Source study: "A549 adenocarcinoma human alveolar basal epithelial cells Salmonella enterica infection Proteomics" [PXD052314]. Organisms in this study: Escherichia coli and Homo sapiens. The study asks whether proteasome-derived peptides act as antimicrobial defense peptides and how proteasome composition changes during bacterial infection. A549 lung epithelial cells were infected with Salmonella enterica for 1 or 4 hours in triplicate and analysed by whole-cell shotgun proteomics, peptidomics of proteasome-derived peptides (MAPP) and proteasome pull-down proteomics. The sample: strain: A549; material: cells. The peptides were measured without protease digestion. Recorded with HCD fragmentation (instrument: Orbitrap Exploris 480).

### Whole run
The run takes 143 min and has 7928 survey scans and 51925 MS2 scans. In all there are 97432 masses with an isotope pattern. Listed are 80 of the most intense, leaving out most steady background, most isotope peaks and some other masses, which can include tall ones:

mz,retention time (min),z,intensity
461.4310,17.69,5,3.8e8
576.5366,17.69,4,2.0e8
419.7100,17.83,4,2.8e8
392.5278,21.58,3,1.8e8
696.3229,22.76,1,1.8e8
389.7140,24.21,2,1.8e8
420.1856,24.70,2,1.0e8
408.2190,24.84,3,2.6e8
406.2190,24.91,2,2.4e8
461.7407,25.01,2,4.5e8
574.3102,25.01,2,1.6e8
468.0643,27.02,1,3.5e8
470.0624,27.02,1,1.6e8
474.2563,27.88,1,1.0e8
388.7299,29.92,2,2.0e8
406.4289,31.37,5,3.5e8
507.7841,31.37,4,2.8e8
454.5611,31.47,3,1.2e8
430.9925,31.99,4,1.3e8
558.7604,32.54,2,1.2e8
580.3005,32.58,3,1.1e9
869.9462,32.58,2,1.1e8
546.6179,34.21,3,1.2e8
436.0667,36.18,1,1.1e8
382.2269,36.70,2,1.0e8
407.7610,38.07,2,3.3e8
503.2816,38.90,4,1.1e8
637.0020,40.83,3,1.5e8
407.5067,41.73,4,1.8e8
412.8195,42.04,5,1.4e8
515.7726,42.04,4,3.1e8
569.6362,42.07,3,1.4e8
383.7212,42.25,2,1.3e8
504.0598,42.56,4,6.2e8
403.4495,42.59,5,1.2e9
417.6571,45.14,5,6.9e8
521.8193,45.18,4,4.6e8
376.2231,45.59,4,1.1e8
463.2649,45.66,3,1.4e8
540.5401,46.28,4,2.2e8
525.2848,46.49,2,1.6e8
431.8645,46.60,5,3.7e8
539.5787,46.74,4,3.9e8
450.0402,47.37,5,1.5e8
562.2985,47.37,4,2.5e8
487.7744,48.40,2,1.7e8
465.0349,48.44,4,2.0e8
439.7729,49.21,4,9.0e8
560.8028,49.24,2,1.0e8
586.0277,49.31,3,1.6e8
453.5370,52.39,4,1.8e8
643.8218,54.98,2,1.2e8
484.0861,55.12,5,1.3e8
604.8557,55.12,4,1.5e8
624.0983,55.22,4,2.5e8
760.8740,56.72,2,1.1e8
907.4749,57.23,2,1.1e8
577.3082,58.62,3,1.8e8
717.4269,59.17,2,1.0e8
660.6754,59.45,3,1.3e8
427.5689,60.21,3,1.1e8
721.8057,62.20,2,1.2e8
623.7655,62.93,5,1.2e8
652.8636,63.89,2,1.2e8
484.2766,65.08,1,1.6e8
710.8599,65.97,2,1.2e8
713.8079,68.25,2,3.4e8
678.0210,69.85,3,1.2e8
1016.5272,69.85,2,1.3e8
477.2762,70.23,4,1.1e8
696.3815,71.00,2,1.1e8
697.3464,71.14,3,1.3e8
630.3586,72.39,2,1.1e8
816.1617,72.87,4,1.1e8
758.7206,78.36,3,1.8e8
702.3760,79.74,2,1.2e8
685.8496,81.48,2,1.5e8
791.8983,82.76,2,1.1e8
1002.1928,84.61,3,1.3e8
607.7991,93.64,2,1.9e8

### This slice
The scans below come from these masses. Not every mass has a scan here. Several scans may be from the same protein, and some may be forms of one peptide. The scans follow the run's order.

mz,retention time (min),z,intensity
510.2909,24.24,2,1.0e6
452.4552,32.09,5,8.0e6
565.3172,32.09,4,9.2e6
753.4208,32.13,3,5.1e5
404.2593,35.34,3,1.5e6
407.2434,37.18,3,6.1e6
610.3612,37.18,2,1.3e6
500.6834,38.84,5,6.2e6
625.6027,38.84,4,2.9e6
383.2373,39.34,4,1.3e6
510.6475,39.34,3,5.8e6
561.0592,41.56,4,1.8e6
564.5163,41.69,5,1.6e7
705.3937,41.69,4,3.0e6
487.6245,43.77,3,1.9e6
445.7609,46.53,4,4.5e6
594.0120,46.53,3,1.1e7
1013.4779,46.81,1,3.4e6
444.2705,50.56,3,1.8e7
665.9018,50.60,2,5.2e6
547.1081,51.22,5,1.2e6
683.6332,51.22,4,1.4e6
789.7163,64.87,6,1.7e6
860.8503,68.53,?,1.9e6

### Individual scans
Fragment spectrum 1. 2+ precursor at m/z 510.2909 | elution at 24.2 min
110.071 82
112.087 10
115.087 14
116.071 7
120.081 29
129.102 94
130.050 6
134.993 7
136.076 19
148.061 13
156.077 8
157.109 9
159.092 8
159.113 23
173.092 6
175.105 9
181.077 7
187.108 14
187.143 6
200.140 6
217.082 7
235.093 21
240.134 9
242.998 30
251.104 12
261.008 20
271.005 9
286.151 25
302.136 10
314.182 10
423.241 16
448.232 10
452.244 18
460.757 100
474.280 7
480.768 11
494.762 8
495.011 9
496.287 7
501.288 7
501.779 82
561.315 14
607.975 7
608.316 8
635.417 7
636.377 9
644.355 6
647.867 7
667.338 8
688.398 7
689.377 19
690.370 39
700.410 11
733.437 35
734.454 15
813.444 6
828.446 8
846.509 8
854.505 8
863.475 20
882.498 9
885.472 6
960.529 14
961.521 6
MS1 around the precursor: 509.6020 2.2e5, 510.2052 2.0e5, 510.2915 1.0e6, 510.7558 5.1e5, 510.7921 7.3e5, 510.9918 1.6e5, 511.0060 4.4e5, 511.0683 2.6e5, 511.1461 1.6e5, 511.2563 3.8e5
Marked peaks:
y2 +GV 175.105
y6 700.410
y7 +Y 863.475
b3 +RYQ 448.232
b4 +L 561.315
b5 +Q 689.377
b6++ +R 423.241
y3-NH3 314.182
b6-NH3 828.446
b7-NH3 885.472
p-H2O++ 501.288
p-NH3++ 501.779
Imm-R-NH3 112.087
Imm-Y 136.076
Candidate: RYQLQRGV
Assignment confidence: 99%
Alternative assignments: none
Source protein: Aldo-keto reductase family 1 member C1 (AKR1C1, Q04828) (or a close relative)

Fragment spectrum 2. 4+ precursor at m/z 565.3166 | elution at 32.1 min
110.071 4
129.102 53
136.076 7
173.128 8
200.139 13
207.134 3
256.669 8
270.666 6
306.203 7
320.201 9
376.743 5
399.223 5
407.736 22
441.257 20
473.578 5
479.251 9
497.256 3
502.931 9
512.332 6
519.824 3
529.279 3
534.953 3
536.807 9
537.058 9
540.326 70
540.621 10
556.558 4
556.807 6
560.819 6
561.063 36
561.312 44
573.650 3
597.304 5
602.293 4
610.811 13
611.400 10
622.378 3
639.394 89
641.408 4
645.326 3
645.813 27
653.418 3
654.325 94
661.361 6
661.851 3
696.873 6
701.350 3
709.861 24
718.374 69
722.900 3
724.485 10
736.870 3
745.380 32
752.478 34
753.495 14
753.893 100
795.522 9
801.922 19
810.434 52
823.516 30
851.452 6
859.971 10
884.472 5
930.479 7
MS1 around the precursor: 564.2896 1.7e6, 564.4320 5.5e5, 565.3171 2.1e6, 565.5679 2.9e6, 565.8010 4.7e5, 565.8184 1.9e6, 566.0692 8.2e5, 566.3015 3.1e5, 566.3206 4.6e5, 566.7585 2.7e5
Marked peaks:
y6++ 407.736
y8++ +NE 529.279
y9++ +Y 610.811
y10++ +S 654.325
y11++ +K 718.374
y11+++ 479.251
y12++ +A 753.893
y12+++ 502.931
y13++ +L 810.434
y13+++ 540.621
y14++ +V 859.971
y14+++ 573.650
b4 441.257
b5 +V 540.326
b5++ 270.666
b6 +V 639.394
b6++ 320.201
b7 +L 752.478
b7++ 376.743
b8 +A 823.516
b10++ +KS 519.824
b13++ +YNE 722.900
y6-NH3++ 399.223
y9-NH3++ 602.293
y10-H2O++ 645.326
y10-NH3++ 645.813
y11-NH3++ 709.861
y12-NH3++ 745.380
y13-NH3++ 801.922
y14-NH3++ 851.452
a5 512.332
a6 611.400
a7 724.485
a8 795.522
p-H2O++++ 560.819
p-NH3++++ 561.063
int. AK 200.139
Imm-Y 136.076
p-NH3++++ 13C 561.312
Candidate: QRGVVVLAKSYNEQRIRQN
Assignment confidence: 99%
Alternative assignments: none
Source protein: Aldo-keto reductase family 1 member C1 (AKR1C1, Q04828) (or a close relative)

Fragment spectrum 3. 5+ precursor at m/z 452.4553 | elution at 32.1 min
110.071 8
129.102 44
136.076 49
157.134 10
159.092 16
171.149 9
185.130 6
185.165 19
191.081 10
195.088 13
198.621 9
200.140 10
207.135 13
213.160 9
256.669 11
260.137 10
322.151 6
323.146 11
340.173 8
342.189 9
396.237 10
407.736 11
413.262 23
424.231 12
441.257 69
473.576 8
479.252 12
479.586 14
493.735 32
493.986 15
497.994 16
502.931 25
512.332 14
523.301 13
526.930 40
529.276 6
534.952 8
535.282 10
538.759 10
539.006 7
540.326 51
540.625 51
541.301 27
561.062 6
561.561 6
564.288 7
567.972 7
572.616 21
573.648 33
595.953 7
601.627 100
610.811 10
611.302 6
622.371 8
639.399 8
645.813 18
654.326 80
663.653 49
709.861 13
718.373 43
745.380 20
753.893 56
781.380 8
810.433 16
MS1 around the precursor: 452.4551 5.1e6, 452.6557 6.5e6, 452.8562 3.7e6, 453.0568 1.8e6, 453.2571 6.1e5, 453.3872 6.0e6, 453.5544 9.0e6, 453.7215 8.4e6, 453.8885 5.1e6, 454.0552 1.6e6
Same neutral mass as scan 2, at another charge and at about the same time. Recurring here: that scan's y10++, y11++, y11+++, y12++, y12+++, y13++, y13+++ and y14+++.
Marked peaks:
y6++ 407.736
y8++ +NE 529.276
y9++ +Y 610.811
y10++ +S 654.326
y11++ +K 718.373
y11+++ 479.252
y12++ +A 753.893
y12+++ 502.931
y13++ +L 810.433
y13+++ 540.625
y14+++ +V 573.648
b3 +QRG 342.189
b4 +V 441.257
b5 +V 540.326
b6 +V 639.399
y10-NH3++ 645.813
y11-NH3++ 709.861
y12-NH3++ 745.380
b4-NH3 424.231
b5-NH3 523.301
b6-NH3 622.371
a4 413.262
a5 512.332
int. LA-CO 157.134
int. LA 185.130
int. VL-CO 185.165
int. AK 200.140
int. VL 213.160
Imm-Y 136.076
y11+++ 13C 479.586
Candidate: QRGVVVLAKSYNEQRIRQN
Assignment confidence: 99%
Alternative assignments: none
Source protein: Aldo-keto reductase family 1 member C1 (AKR1C1, Q04828) (or a close relative)

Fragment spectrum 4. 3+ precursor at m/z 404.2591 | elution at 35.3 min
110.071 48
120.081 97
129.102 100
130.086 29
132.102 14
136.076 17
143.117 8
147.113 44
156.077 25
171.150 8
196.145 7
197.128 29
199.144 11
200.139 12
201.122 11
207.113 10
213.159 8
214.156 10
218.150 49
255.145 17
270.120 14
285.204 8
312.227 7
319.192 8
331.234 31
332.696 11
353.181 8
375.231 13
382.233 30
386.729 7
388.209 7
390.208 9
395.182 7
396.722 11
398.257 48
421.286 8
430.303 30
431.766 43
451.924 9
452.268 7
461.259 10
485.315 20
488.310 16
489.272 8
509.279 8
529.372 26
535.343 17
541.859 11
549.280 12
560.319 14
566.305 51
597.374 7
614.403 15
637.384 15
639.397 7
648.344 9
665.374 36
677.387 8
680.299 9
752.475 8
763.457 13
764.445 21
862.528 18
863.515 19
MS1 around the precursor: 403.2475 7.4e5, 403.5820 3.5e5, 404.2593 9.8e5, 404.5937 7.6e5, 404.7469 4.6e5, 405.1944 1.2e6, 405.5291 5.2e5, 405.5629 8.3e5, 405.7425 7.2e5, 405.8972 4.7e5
Marked peaks:
y1 +K 147.113
y2 +A 218.150
y3 +L 331.234
y4 +V 430.303
y5 +V 529.372
y8++ +RGV 421.286
y9++ +Q 485.315
y10++ +L 541.859
y1-H2O 129.102
y1-NH3 130.086
y2-H2O 200.139
y2-NH3 201.122
b3-NH3 353.181
b4-NH3 509.279
b4-NH3++ 255.145
b5-NH3 566.305
b6-NH3 665.374
b6-H2O++ 332.696
b7-H2O 763.457
b7-NH3 764.445
b7-H2O++ 382.233
b8-H2O 862.528
b8-NH3 863.515
b8-H2O++ 431.766
b9-H2O++ 488.310
a2 214.156
p-H2O+++ 398.257
int. VV-CO 171.150
int. VV 199.144
int. VL 213.159
int. VVL 312.227
Candidate: QLQRGVVVLAK
Assignment confidence: 99%
Alternative assignments: none
Source protein: Aldo-keto reductase family 1 member C1 (AKR1C1, Q04828) (or a close relative)

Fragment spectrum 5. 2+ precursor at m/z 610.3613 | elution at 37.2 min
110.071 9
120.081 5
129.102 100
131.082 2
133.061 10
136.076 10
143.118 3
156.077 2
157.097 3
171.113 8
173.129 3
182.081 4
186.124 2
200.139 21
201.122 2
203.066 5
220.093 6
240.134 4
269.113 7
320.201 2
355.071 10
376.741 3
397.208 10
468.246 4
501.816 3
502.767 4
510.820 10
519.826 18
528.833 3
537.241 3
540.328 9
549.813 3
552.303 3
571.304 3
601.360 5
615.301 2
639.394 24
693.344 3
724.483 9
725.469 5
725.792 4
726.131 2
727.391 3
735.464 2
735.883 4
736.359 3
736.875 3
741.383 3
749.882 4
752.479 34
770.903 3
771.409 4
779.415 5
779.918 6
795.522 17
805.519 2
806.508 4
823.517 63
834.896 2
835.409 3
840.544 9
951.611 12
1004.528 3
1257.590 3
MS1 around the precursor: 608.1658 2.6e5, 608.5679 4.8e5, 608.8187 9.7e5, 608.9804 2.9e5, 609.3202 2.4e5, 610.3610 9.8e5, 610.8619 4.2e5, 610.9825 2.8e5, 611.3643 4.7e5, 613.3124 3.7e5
Against scan 2, this peptide measures about 1038.53 Da lighter. Shared peaks include that scan's b5, b6, b6++, b7, b7++, b8 and b10++.
Marked peaks:
y1 +Y 182.081
y2 +S 269.113
y3 +K 397.208
y4 +A 468.246
b5 540.328
b6 +V 639.394
b6++ 320.201
b7 +L 752.479
b7++ 376.741
b8 +A 823.517
b9 +K 951.611
b10++ +S 519.826
b10-H2O++ 510.820
a7 724.483
a8 795.522
p-H2O++ 601.360
int. GV-CO 129.102
int. GV 157.097
int. AK 200.139
Imm-Y 136.076
Candidate: QRGVVVLAKSY
Assignment confidence: 99%
Alternative assignments: none
Source protein: Aldo-keto reductase family 1 member C1 (AKR1C1, Q04828) (or a close relative)

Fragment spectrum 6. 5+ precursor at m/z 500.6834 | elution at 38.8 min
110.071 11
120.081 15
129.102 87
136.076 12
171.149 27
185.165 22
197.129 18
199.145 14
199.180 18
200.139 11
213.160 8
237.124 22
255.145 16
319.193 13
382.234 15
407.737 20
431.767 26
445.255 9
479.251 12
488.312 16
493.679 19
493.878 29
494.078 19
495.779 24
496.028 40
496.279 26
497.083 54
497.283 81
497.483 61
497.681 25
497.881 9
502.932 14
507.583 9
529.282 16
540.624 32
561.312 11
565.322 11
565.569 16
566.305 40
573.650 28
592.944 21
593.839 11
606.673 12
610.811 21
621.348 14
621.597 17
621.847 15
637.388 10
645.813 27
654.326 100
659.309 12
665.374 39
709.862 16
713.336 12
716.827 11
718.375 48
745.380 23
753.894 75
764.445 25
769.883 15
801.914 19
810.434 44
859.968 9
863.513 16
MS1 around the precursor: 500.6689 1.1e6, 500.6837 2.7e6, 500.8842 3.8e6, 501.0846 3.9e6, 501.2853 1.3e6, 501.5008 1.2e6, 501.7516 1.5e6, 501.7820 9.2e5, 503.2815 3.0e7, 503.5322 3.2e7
Against scan 3, the neutral mass is about 241.14 Da heavier. Recurring here: that scan's y10++, y11++, y11+++, y12++, y12+++, y13++, y13+++ and y14+++.
Marked peaks:
y6++ 407.737
y8++ +NE 529.282
y9++ +Y 610.811
y10++ +S 654.326
y11++ +K 718.375
y11+++ 479.251
y12++ +A 753.894
y12+++ 502.932
y13++ +L 810.434
y13+++ 540.624
y14++ +V 859.968
y14+++ 573.650
y15+++ +V 606.673
y10-NH3++ 645.813
y11-NH3++ 709.862
y12-NH3++ 745.380
b4-NH3++ 255.145
b5-H2O 565.322
b5-NH3 566.305
b6-NH3 665.374
b7-NH3 764.445
b7-H2O++ 382.234
b8-NH3 863.513
b8-H2O++ 431.767
b9-H2O++ 488.312
p-H2O^5 497.083
p-NH3^5 497.283
int. VV-CO 171.149
int. VL-CO 185.165
int. VV 199.145
int. AK 200.139
int. VL 213.160
Imm-Y 136.076
p-NH3^5 13C 497.483
p-NH3^5 13C2 497.681
p-NH3^5 13C3 497.881
Candidate: QLQRGVVVLAKSYNEQRIRQN
Assignment confidence: 90%
Alternative assignments: none
Source protein: Aldo-keto reductase family 1 member C1 (AKR1C1, Q04828) (or a close relative)

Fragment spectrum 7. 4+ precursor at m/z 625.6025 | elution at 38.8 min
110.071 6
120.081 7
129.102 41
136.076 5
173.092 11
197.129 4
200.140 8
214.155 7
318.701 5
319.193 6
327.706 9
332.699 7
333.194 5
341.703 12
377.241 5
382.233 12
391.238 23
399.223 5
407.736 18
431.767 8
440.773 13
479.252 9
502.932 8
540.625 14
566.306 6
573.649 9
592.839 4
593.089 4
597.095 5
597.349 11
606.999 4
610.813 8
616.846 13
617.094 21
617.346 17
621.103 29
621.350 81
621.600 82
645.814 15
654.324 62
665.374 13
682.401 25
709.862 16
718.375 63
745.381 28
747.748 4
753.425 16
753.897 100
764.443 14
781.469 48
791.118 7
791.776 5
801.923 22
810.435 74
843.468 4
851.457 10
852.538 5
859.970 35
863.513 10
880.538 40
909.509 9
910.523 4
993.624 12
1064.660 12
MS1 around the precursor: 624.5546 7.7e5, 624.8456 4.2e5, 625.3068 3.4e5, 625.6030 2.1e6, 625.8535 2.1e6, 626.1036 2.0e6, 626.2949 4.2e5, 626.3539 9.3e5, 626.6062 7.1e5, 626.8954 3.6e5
The same neutral mass as scan 6, at another charge and at about the same time. Shared peaks include that scan's y11++, y11+++, y12++, y12+++, y13++, y13+++, y14++ and y14+++.
Marked peaks:
y6++ 407.736
y9++ +YNE 610.813
y10++ +S 654.324
y11++ +K 718.375
y11+++ 479.252
y12++ +A 753.897
y12+++ 502.932
y13++ +L 810.435
y13+++ 540.625
y14++ +V 859.970
y14+++ 573.649
y15++ +V 909.509
y19+++ 753.425
y20+++ +L 791.118
b6 682.401
b6++ 341.703
b7 +V 781.469
b7++ 391.238
b8 +V 880.538
b8++ 440.773
b9 +L 993.624
b10 +A 1064.660
b15++ 843.468
y6-NH3++ 399.223
y10-NH3++ 645.814
y11-NH3++ 709.862
y12-NH3++ 745.381
y13-NH3++ 801.923
y14-NH3++ 851.457
b5-NH3 566.306
b6-NH3 665.374
b6-H2O++ 332.699
b6-NH3++ 333.194
b7-NH3 764.443
b7-H2O++ 382.233
b8-NH3 863.513
b8-H2O++ 431.767
a2 214.155
a8 852.538
p-H2O++++ 621.103
p-NH3++++ 621.350
int. AK 200.140
Imm-Y 136.076
p-NH3++++ 13C 621.600
Candidate: QLQRGVVVLAKSYNEQRIRQN
Assignment confidence: 99%
Alternative assignments: none
Source protein: Aldo-keto reductase family 1 member C1 (AKR1C1, Q04828) (or a close relative)

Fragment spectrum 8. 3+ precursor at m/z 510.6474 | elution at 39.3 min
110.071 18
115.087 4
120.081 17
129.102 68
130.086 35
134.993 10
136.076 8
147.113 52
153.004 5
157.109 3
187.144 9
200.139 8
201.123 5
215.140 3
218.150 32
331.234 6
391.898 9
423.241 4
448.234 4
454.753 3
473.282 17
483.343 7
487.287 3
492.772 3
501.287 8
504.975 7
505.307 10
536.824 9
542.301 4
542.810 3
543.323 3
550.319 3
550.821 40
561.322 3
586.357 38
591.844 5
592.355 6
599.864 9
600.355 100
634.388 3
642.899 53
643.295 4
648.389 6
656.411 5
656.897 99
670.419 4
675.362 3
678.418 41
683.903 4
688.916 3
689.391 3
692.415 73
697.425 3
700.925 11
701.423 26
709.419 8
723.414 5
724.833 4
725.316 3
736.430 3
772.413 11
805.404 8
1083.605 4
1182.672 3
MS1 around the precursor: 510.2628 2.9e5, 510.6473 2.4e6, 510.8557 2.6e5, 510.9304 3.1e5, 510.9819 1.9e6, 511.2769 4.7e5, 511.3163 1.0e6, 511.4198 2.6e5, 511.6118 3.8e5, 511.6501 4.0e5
Relative to scan 4, the neutral mass is about 319.16 Da heavier. Recurring here: that scan's y1, y2 and y3.
Marked peaks:
y1 +K 147.113
y2 +A 218.150
y3 +L 331.234
b3 +RYQ 448.234
b6++ +LQR 423.241
b8++ +GV 501.287
b9++ +V 550.821
b10++ +V 600.355
b11++ +L 656.897
b12++ +A 692.415
y1-H2O 129.102
y1-NH3 130.086
y2-H2O 200.139
y2-NH3 201.123
b8-NH3++ 492.772
b9-NH3 1083.605
b10-NH3 1182.672
b10-NH3++ 591.844
b11-NH3++ 648.389
b12-NH3++ 683.903
p-NH3+++ 504.975
Imm-Y 136.076
p-NH3+++ 13C 505.307
Candidate: RYQLQRGVVVLAK
Assignment confidence: 99%
Alternative assignments: none
Source protein: Aldo-keto reductase family 1 member C1 (AKR1C1, Q04828) (or a close relative)

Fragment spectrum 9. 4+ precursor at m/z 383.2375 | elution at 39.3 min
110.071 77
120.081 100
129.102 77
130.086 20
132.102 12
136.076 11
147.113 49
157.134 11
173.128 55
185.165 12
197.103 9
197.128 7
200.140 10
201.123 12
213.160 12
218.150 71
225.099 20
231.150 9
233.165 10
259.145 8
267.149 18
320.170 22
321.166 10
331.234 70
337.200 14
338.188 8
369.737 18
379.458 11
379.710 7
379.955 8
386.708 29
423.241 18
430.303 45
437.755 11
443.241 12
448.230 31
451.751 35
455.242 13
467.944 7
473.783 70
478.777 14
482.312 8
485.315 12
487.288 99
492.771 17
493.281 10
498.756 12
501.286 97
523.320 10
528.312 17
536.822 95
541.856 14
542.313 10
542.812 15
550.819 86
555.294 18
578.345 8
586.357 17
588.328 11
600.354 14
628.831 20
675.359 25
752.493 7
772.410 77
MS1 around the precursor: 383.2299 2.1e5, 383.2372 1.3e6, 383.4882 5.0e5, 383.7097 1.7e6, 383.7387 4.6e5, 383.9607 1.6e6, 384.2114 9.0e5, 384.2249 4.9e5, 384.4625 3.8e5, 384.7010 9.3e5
Same neutral mass as scan 8, at another charge and at about the same time. Recurring here: that scan's b3, b6++, b8++, b9++, b10++, y1, y2 and y3.
Marked peaks:
y1 +K 147.113
y2 +A 218.150
y3 +L 331.234
y4 +V 430.303
y9++ 485.315
y10++ +L 541.856
b2 +RY 320.170
b3 +Q 448.230
b6++ +LQR 423.241
b7++ +G 451.751
b8++ +V 501.286
b9++ +V 550.819
b10++ +V 600.354
y1-H2O 129.102
y1-NH3 130.086
y2-H2O 200.140
y2-NH3 201.123
b7-NH3++ 443.241
b8-NH3++ 492.771
Imm-Y 136.076
Candidate: RYQLQRGVVVLAK
Assignment confidence: 99%
Alternative assignments: none
Source protein: Aldo-keto reductase family 1 member C1 (AKR1C1, Q04828) (or a close relative)

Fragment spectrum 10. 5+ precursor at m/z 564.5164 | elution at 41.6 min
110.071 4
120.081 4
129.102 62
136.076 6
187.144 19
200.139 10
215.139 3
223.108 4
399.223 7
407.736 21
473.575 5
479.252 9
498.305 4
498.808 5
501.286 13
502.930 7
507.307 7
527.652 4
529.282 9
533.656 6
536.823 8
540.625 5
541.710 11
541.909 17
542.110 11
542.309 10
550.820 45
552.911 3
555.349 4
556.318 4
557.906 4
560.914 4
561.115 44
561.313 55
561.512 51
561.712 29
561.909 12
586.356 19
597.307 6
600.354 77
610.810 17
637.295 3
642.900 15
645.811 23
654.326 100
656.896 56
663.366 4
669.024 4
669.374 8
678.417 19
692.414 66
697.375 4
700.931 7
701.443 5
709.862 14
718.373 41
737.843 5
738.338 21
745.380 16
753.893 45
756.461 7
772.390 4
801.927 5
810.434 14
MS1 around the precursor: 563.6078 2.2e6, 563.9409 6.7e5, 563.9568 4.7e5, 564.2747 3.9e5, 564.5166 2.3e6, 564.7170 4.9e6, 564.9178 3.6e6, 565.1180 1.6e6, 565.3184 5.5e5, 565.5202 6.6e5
Compared with scan 7, this peptide measures about 319.16 Da heavier. The peaks in common include that scan's y9++, y10++, y11++, y11+++, y12++, y12+++, y13++ and y13+++. Moved by the same mass, divided by the ion's charge: scan 7's b6++ to 501.286 (b8++ here), b7++ to 550.820 (b9++ here), b8++ to 600.354 (b10++ here).
Marked peaks:
y6++ 407.736
y8++ +NE 529.282
y9++ +Y 610.810
y10++ +S 654.326
y11++ +K 718.373
y11+++ 479.252
y12++ +A 753.893
y12+++ 502.930
y13++ +L 810.434
y13+++ 540.625
b4 561.313
b8++ 501.286
b9++ +V 550.820
b10++ +V 600.354
b11++ +L 656.896
b12++ +A 692.414
b13++ +K 756.461
b14+++ +S 533.656
y5-NH3 669.374
y6-NH3++ 399.223
y10-NH3++ 645.811
y11-NH3++ 709.862
y12-NH3++ 745.380
y13-NH3++ 801.927
b9-NH3++ 542.309
p-H2O^5 560.914
p-NH3^5 561.115
int. AK 200.139
Imm-Y 136.076
Candidate: RYQLQRGVVVLAKSYNEQRIRQN
Assignment confidence: 90%
Alternative assignments: none
Source protein: Aldo-keto reductase family 1 member C1 (AKR1C1, Q04828) (or a close relative)

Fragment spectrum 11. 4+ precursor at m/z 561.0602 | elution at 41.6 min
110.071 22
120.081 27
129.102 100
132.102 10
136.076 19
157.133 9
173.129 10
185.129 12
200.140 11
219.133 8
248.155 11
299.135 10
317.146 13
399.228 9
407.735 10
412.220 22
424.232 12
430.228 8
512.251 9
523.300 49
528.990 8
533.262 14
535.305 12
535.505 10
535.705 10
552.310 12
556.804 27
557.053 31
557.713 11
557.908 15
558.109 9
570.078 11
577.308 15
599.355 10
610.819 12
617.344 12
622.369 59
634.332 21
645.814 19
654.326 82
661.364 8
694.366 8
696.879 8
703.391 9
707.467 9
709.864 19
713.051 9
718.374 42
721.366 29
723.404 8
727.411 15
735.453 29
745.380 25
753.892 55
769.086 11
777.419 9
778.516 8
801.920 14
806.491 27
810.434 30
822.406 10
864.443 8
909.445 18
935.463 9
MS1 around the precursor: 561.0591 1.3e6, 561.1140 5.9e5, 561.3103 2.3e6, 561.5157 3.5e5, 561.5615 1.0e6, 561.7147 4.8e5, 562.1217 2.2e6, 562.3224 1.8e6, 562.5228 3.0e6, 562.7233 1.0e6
Against scan 2, this peptide measures about 17.03 Da lighter. Recurring here: that scan's y6++, y9++, y10++, y11++, y12++ and y13++. Moved by the same mass: scan 2's b4 to 424.232, b5 to 523.300, b6 to 622.369, b7 to 735.453, b8 to 806.491.
Marked peaks:
y6++ 407.735
y9++ +YNE 610.819
y10++ +S 654.326
y11++ +K 718.374
y12++ +A 753.892
y13++ +L 810.434
b4 424.232
b5 +V 523.300
b6 +V 622.369
b7 +L 735.453
b8 +A 806.491
y6-NH3++ 399.228
y10-NH3++ 645.814
y11-NH3++ 709.864
y12-NH3++ 745.380
y13-NH3++ 801.920
p-NH3++++ 556.804
int. LA-CO 157.133
int. LA 185.129
int. AK 200.140
Imm-Y 136.076
p-NH3++++ 13C 557.053
Candidate: (-17.03)-QRGVVVLAKSYNEQRIRQN
Assignment confidence: 90%
Alternative assignments: none
Source protein: Aldo-keto reductase family 1 member C1 (AKR1C1, Q04828) (or a close relative)

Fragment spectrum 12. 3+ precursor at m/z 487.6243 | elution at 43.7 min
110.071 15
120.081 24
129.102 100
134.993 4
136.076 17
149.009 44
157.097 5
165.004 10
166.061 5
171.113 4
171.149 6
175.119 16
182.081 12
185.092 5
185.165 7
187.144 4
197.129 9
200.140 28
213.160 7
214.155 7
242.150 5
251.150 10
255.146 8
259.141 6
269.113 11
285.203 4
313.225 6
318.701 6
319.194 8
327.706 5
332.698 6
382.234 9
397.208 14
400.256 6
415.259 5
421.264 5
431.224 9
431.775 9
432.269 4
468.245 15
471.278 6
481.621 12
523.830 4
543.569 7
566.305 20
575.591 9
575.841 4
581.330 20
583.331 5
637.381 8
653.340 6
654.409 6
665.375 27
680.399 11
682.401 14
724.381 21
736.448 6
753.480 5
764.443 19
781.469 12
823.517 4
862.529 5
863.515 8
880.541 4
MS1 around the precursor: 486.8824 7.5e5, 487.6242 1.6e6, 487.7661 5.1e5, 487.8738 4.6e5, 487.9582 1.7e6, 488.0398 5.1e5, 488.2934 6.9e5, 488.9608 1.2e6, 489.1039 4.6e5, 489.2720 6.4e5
Compared with scan 5, this peptide measures about 241.14 Da heavier. The peaks in common include that scan's y1, y2, y3 and y4. Moved by the same mass: scan 5's b5 to 781.469 (b7 here), b6 to 880.541 (b8 here).
Marked peaks:
y1 +Y 182.081
y2 +S 269.113
y3 +K 397.208
y4 +A 468.245
y5 +L 581.330
y6 +V 680.399
b2 +QL 242.150
b5 +QRG 583.331
b6 +V 682.401
b7 +V 781.469
b8 +V 880.541
b4-NH3++ 255.146
b5-NH3 566.305
b6-NH3 665.375
b6-H2O++ 332.698
b7-NH3 764.443
b7-H2O++ 382.234
b8-H2O 862.529
b8-NH3 863.515
b10-H2O++ 523.830
a2 214.155
a6 654.409
p-H2O+++ 481.621
int. LAK 313.225
int. LAKS 400.256
Imm-Y 136.076
Candidate: QLQRGVVVLAKSY
Assignment confidence: 99%
Alternative assignments: none
Source protein: Aldo-keto reductase family 1 member C1 (AKR1C1, Q04828) (or a close relative)

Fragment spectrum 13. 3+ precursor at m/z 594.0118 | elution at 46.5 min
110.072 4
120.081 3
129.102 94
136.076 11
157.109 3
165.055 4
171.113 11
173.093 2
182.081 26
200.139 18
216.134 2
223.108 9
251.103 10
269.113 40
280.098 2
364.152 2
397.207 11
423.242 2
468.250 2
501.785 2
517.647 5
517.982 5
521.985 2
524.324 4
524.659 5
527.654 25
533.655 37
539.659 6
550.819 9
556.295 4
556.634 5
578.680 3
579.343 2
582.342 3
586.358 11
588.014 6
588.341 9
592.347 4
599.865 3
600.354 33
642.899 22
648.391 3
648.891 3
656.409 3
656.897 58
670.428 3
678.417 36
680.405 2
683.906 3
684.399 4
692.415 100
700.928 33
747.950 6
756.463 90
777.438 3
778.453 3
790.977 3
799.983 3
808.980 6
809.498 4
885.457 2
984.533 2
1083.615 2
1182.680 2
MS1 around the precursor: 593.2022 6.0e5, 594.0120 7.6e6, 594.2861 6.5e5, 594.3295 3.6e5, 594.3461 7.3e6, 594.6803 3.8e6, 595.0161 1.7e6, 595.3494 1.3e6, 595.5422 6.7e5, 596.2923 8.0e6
Compared with scan 9, this peptide measures about 250.09 Da heavier. Shared peaks include scan 9's b6++, b9++ and b10++. Shifted by that mass: scan 9's y1 to 397.207 (y3 here), y2 to 468.250 (y4 here), y4 to 680.405 (y6 here).
Marked peaks:
y1 +Y 182.081
y2 +S 269.113
y3 +K 397.207
y4 +A 468.250
y6 +VL 680.405
b6++ 423.242
b9++ +GVV 550.819
b10++ +V 600.354
b11++ +L 656.897
b12++ +A 692.415
b13++ +K 756.463
b14++ +S 799.983
y2-H2O 251.103
b8-NH3 984.533
b9-NH3 1083.615
b10-NH3 1182.680
b12-NH3++ 683.906
b13-NH3++ 747.950
b14-H2O++ 790.977
p-H2O+++ 588.014
p-NH3+++ 588.341
int. AK 200.139
int. KS 216.134
Imm-Y 136.076
Candidate: RYQLQRGVVVLAKSY
Assignment confidence: 99%
Alternative assignments: none
Source protein: Aldo-keto reductase family 1 member C1 (AKR1C1, Q04828) (or a close relative)

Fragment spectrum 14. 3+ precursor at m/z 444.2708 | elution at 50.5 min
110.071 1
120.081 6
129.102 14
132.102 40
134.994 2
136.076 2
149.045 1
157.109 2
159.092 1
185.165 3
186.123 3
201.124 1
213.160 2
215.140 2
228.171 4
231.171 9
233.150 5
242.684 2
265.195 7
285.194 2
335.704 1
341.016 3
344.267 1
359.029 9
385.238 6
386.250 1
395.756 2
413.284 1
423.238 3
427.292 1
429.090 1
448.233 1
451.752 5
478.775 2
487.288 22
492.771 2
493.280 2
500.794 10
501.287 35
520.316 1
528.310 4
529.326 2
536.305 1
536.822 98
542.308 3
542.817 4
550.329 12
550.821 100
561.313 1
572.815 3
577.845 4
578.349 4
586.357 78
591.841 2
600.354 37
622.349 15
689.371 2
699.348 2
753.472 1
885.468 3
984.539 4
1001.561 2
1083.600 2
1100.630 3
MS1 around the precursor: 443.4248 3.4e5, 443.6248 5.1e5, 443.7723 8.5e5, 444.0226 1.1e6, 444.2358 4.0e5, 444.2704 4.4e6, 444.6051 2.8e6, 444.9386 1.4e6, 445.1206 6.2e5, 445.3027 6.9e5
Compared with scan 8, this peptide measures about 199.13 Da lighter. Shared peaks include that scan's b3, b6++, b8++, b9++ and b10++. Moved by the same mass: scan 8's y3 to 132.102 (y1 here).
Marked peaks:
y1 +L 132.102
y2 +V 231.171
b3 +RYQ 448.233
b4 +L 561.313
b5 +Q 689.371
b6++ +R 423.238
b7++ +G 451.752
b8 +V 1001.561
b8++ 501.287
b9 +V 1100.630
b9++ 550.821
b10++ +V 600.354
y2-H2O 213.160
y7-NH3 753.472
b7-NH3 885.468
b8-NH3 984.539
b8-NH3++ 492.771
b9-NH3 1083.600
b9-NH3++ 542.308
b10-NH3++ 591.841
Imm-Y 136.076
Candidate: RYQLQRGVVVL
Assignment confidence: 99%
Alternative assignments: none
Source protein: Aldo-keto reductase family 1 member C1 (AKR1C1, Q04828) (or a close relative)

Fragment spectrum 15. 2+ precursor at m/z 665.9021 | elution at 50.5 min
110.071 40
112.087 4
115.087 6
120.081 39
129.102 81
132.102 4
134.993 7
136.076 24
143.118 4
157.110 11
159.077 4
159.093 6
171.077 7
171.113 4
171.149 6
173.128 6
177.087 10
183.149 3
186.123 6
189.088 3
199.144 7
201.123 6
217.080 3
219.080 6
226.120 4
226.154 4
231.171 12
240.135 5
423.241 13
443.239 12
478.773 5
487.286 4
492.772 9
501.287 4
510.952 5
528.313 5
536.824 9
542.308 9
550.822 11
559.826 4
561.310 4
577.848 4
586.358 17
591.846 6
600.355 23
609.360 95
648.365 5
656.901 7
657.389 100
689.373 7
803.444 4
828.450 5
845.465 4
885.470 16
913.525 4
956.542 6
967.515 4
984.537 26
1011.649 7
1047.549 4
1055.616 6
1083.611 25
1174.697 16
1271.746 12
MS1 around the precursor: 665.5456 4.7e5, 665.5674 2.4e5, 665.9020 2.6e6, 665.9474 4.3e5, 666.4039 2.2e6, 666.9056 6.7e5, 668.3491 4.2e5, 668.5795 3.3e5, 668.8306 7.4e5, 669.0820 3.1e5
The same neutral mass as scan 14, in a different charge state and at about the same time. Shared peaks include that scan's b4, b5, b6++, b8++, b9++, b10++, y1 and y2.
Marked peaks:
y1 +L 132.102
y2 +V 231.171
y9 1011.649
y10 +Y 1174.697
b4 561.310
b5 +Q 689.373
b6 +R 845.465
b6++ 423.241
b8++ +GV 501.287
b9++ +V 550.822
b10++ +V 600.355
b6-NH3 828.450
b7-NH3 885.470
b7-NH3++ 443.239
b8-NH3 984.537
b8-NH3++ 492.772
b9-NH3 1083.611
b9-NH3++ 542.308
b10-NH3++ 591.846
p-H2O++ 656.901
p-NH3++ 657.389
int. VV-CO 171.149
int. VV 199.144
Imm-R-NH3 112.087
Imm-Y 136.076
Candidate: RYQLQRGVVVL
Assignment confidence: 99%
Alternative assignments: none
Source protein: Aldo-keto reductase family 1 member C1 (AKR1C1, Q04828) (or a close relative)

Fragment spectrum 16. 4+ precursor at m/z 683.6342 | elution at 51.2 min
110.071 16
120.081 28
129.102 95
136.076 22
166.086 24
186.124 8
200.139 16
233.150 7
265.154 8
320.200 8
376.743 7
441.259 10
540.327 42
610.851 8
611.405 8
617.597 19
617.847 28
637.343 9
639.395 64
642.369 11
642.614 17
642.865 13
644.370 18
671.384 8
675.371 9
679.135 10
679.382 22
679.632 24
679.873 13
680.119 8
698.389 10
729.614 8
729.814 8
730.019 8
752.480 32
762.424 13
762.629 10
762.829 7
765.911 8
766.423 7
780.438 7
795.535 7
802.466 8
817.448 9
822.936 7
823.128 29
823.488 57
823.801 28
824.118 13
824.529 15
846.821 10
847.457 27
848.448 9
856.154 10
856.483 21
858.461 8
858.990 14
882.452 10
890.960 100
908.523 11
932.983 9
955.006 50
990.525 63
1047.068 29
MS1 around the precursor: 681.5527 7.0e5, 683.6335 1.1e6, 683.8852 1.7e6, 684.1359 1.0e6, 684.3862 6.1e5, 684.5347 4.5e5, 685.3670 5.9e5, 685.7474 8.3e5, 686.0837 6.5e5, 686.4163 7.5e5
Relative to scan 3, the neutral mass is about 473.27 Da heavier. Shared peaks include scan 3's b4, b5 and b6. Shifted by that mass, divided by the ion's charge: scan 3's y6++ to 644.370 (y10++ here), y8++ to 765.911 (y12++ here), y10++ to 890.960 (y14++ here), y11++ to 955.006 (y15++ here), y12++ to 990.525 (y16++ here).
Marked peaks:
y1 +F 166.086
y2 +V 265.154
y10++ 644.370
y12++ +NE 765.911
y14++ +SY 890.960
y15++ +K 955.006
y16++ +A 990.525
y17++ +L 1047.068
b4 441.259
b5 +V 540.327
b6 +V 639.395
b6++ 320.200
b7 +L 752.480
b7++ 376.743
b20+++ 780.438
b21+++ +Q 823.128
b22+++ +V 856.154
y14-NH3++ 882.452
p-H2O++++ 679.135
p-NH3++++ 679.382
int. AK 200.139
Imm-F 120.081
Imm-Y 136.076
p-NH3++++ 13C 679.632
b22+++ 13C 856.483
Candidate: QRGVVVLAKSYNEQRIRQNVQVF
Assignment confidence: 99%
Alternative assignments: none
Source protein: Aldo-keto reductase family 1 member C1 (AKR1C1, Q04828) (or a close relative)

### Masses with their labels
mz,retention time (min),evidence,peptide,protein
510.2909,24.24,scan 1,RYQLQRGV,AKR1C1 (or a close relative)
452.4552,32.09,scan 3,QRGVVVLAKSYNEQRIRQN,AKR1C1 (or a close relative)
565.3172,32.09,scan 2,QRGVVVLAKSYNEQRIRQN,AKR1C1 (or a close relative)
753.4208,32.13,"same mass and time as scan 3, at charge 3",QRGVVVLAKSYNEQRIRQN,AKR1C1 (or a close relative)
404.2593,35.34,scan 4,QLQRGVVVLAK,AKR1C1 (or a close relative)
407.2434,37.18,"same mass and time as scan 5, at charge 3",QRGVVVLAKSY,AKR1C1 (or a close relative)
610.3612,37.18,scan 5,QRGVVVLAKSY,AKR1C1 (or a close relative)
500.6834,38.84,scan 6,QLQRGVVVLAKSYNEQRIRQN,AKR1C1 (or a close relative)
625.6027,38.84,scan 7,QLQRGVVVLAKSYNEQRIRQN,AKR1C1 (or a close relative)
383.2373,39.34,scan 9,RYQLQRGVVVLAK,AKR1C1 (or a close relative)
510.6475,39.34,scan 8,RYQLQRGVVVLAK,AKR1C1 (or a close relative)
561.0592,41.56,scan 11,(-17.03)-QRGVVVLAKSYNEQRIRQN,AKR1C1 (or a close relative)
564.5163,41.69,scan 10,RYQLQRGVVVLAKSYNEQRIRQN,AKR1C1 (or a close relative)
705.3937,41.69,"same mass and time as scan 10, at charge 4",RYQLQRGVVVLAKSYNEQRIRQN,AKR1C1 (or a close relative)
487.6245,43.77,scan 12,QLQRGVVVLAKSY,AKR1C1 (or a close relative)
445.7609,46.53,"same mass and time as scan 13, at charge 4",RYQLQRGVVVLAKSY,AKR1C1 (or a close relative)
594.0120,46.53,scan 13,RYQLQRGVVVLAKSY,AKR1C1 (or a close relative)
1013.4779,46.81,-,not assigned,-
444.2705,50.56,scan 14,RYQLQRGVVVL,AKR1C1 (or a close relative)
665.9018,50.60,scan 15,RYQLQRGVVVL,AKR1C1 (or a close relative)
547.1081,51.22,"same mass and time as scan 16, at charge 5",QRGVVVLAKSYNEQRIRQNVQVF,AKR1C1 (or a close relative)
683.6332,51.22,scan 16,QRGVVVLAKSYNEQRIRQNVQVF,AKR1C1 (or a close relative)
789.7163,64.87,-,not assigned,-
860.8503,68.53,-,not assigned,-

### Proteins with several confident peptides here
- Scans 1, 2, 3, 4, 5, 6, 7, 8, 9, 10, 11, 12, 13, 14, 15 and 16: 11 peptides of Aldo-keto reductase family 1 member C1 (AKR1C1, Q04828). These scans cover residues 258-284 of its 323 residues. Each could also come from a close relative.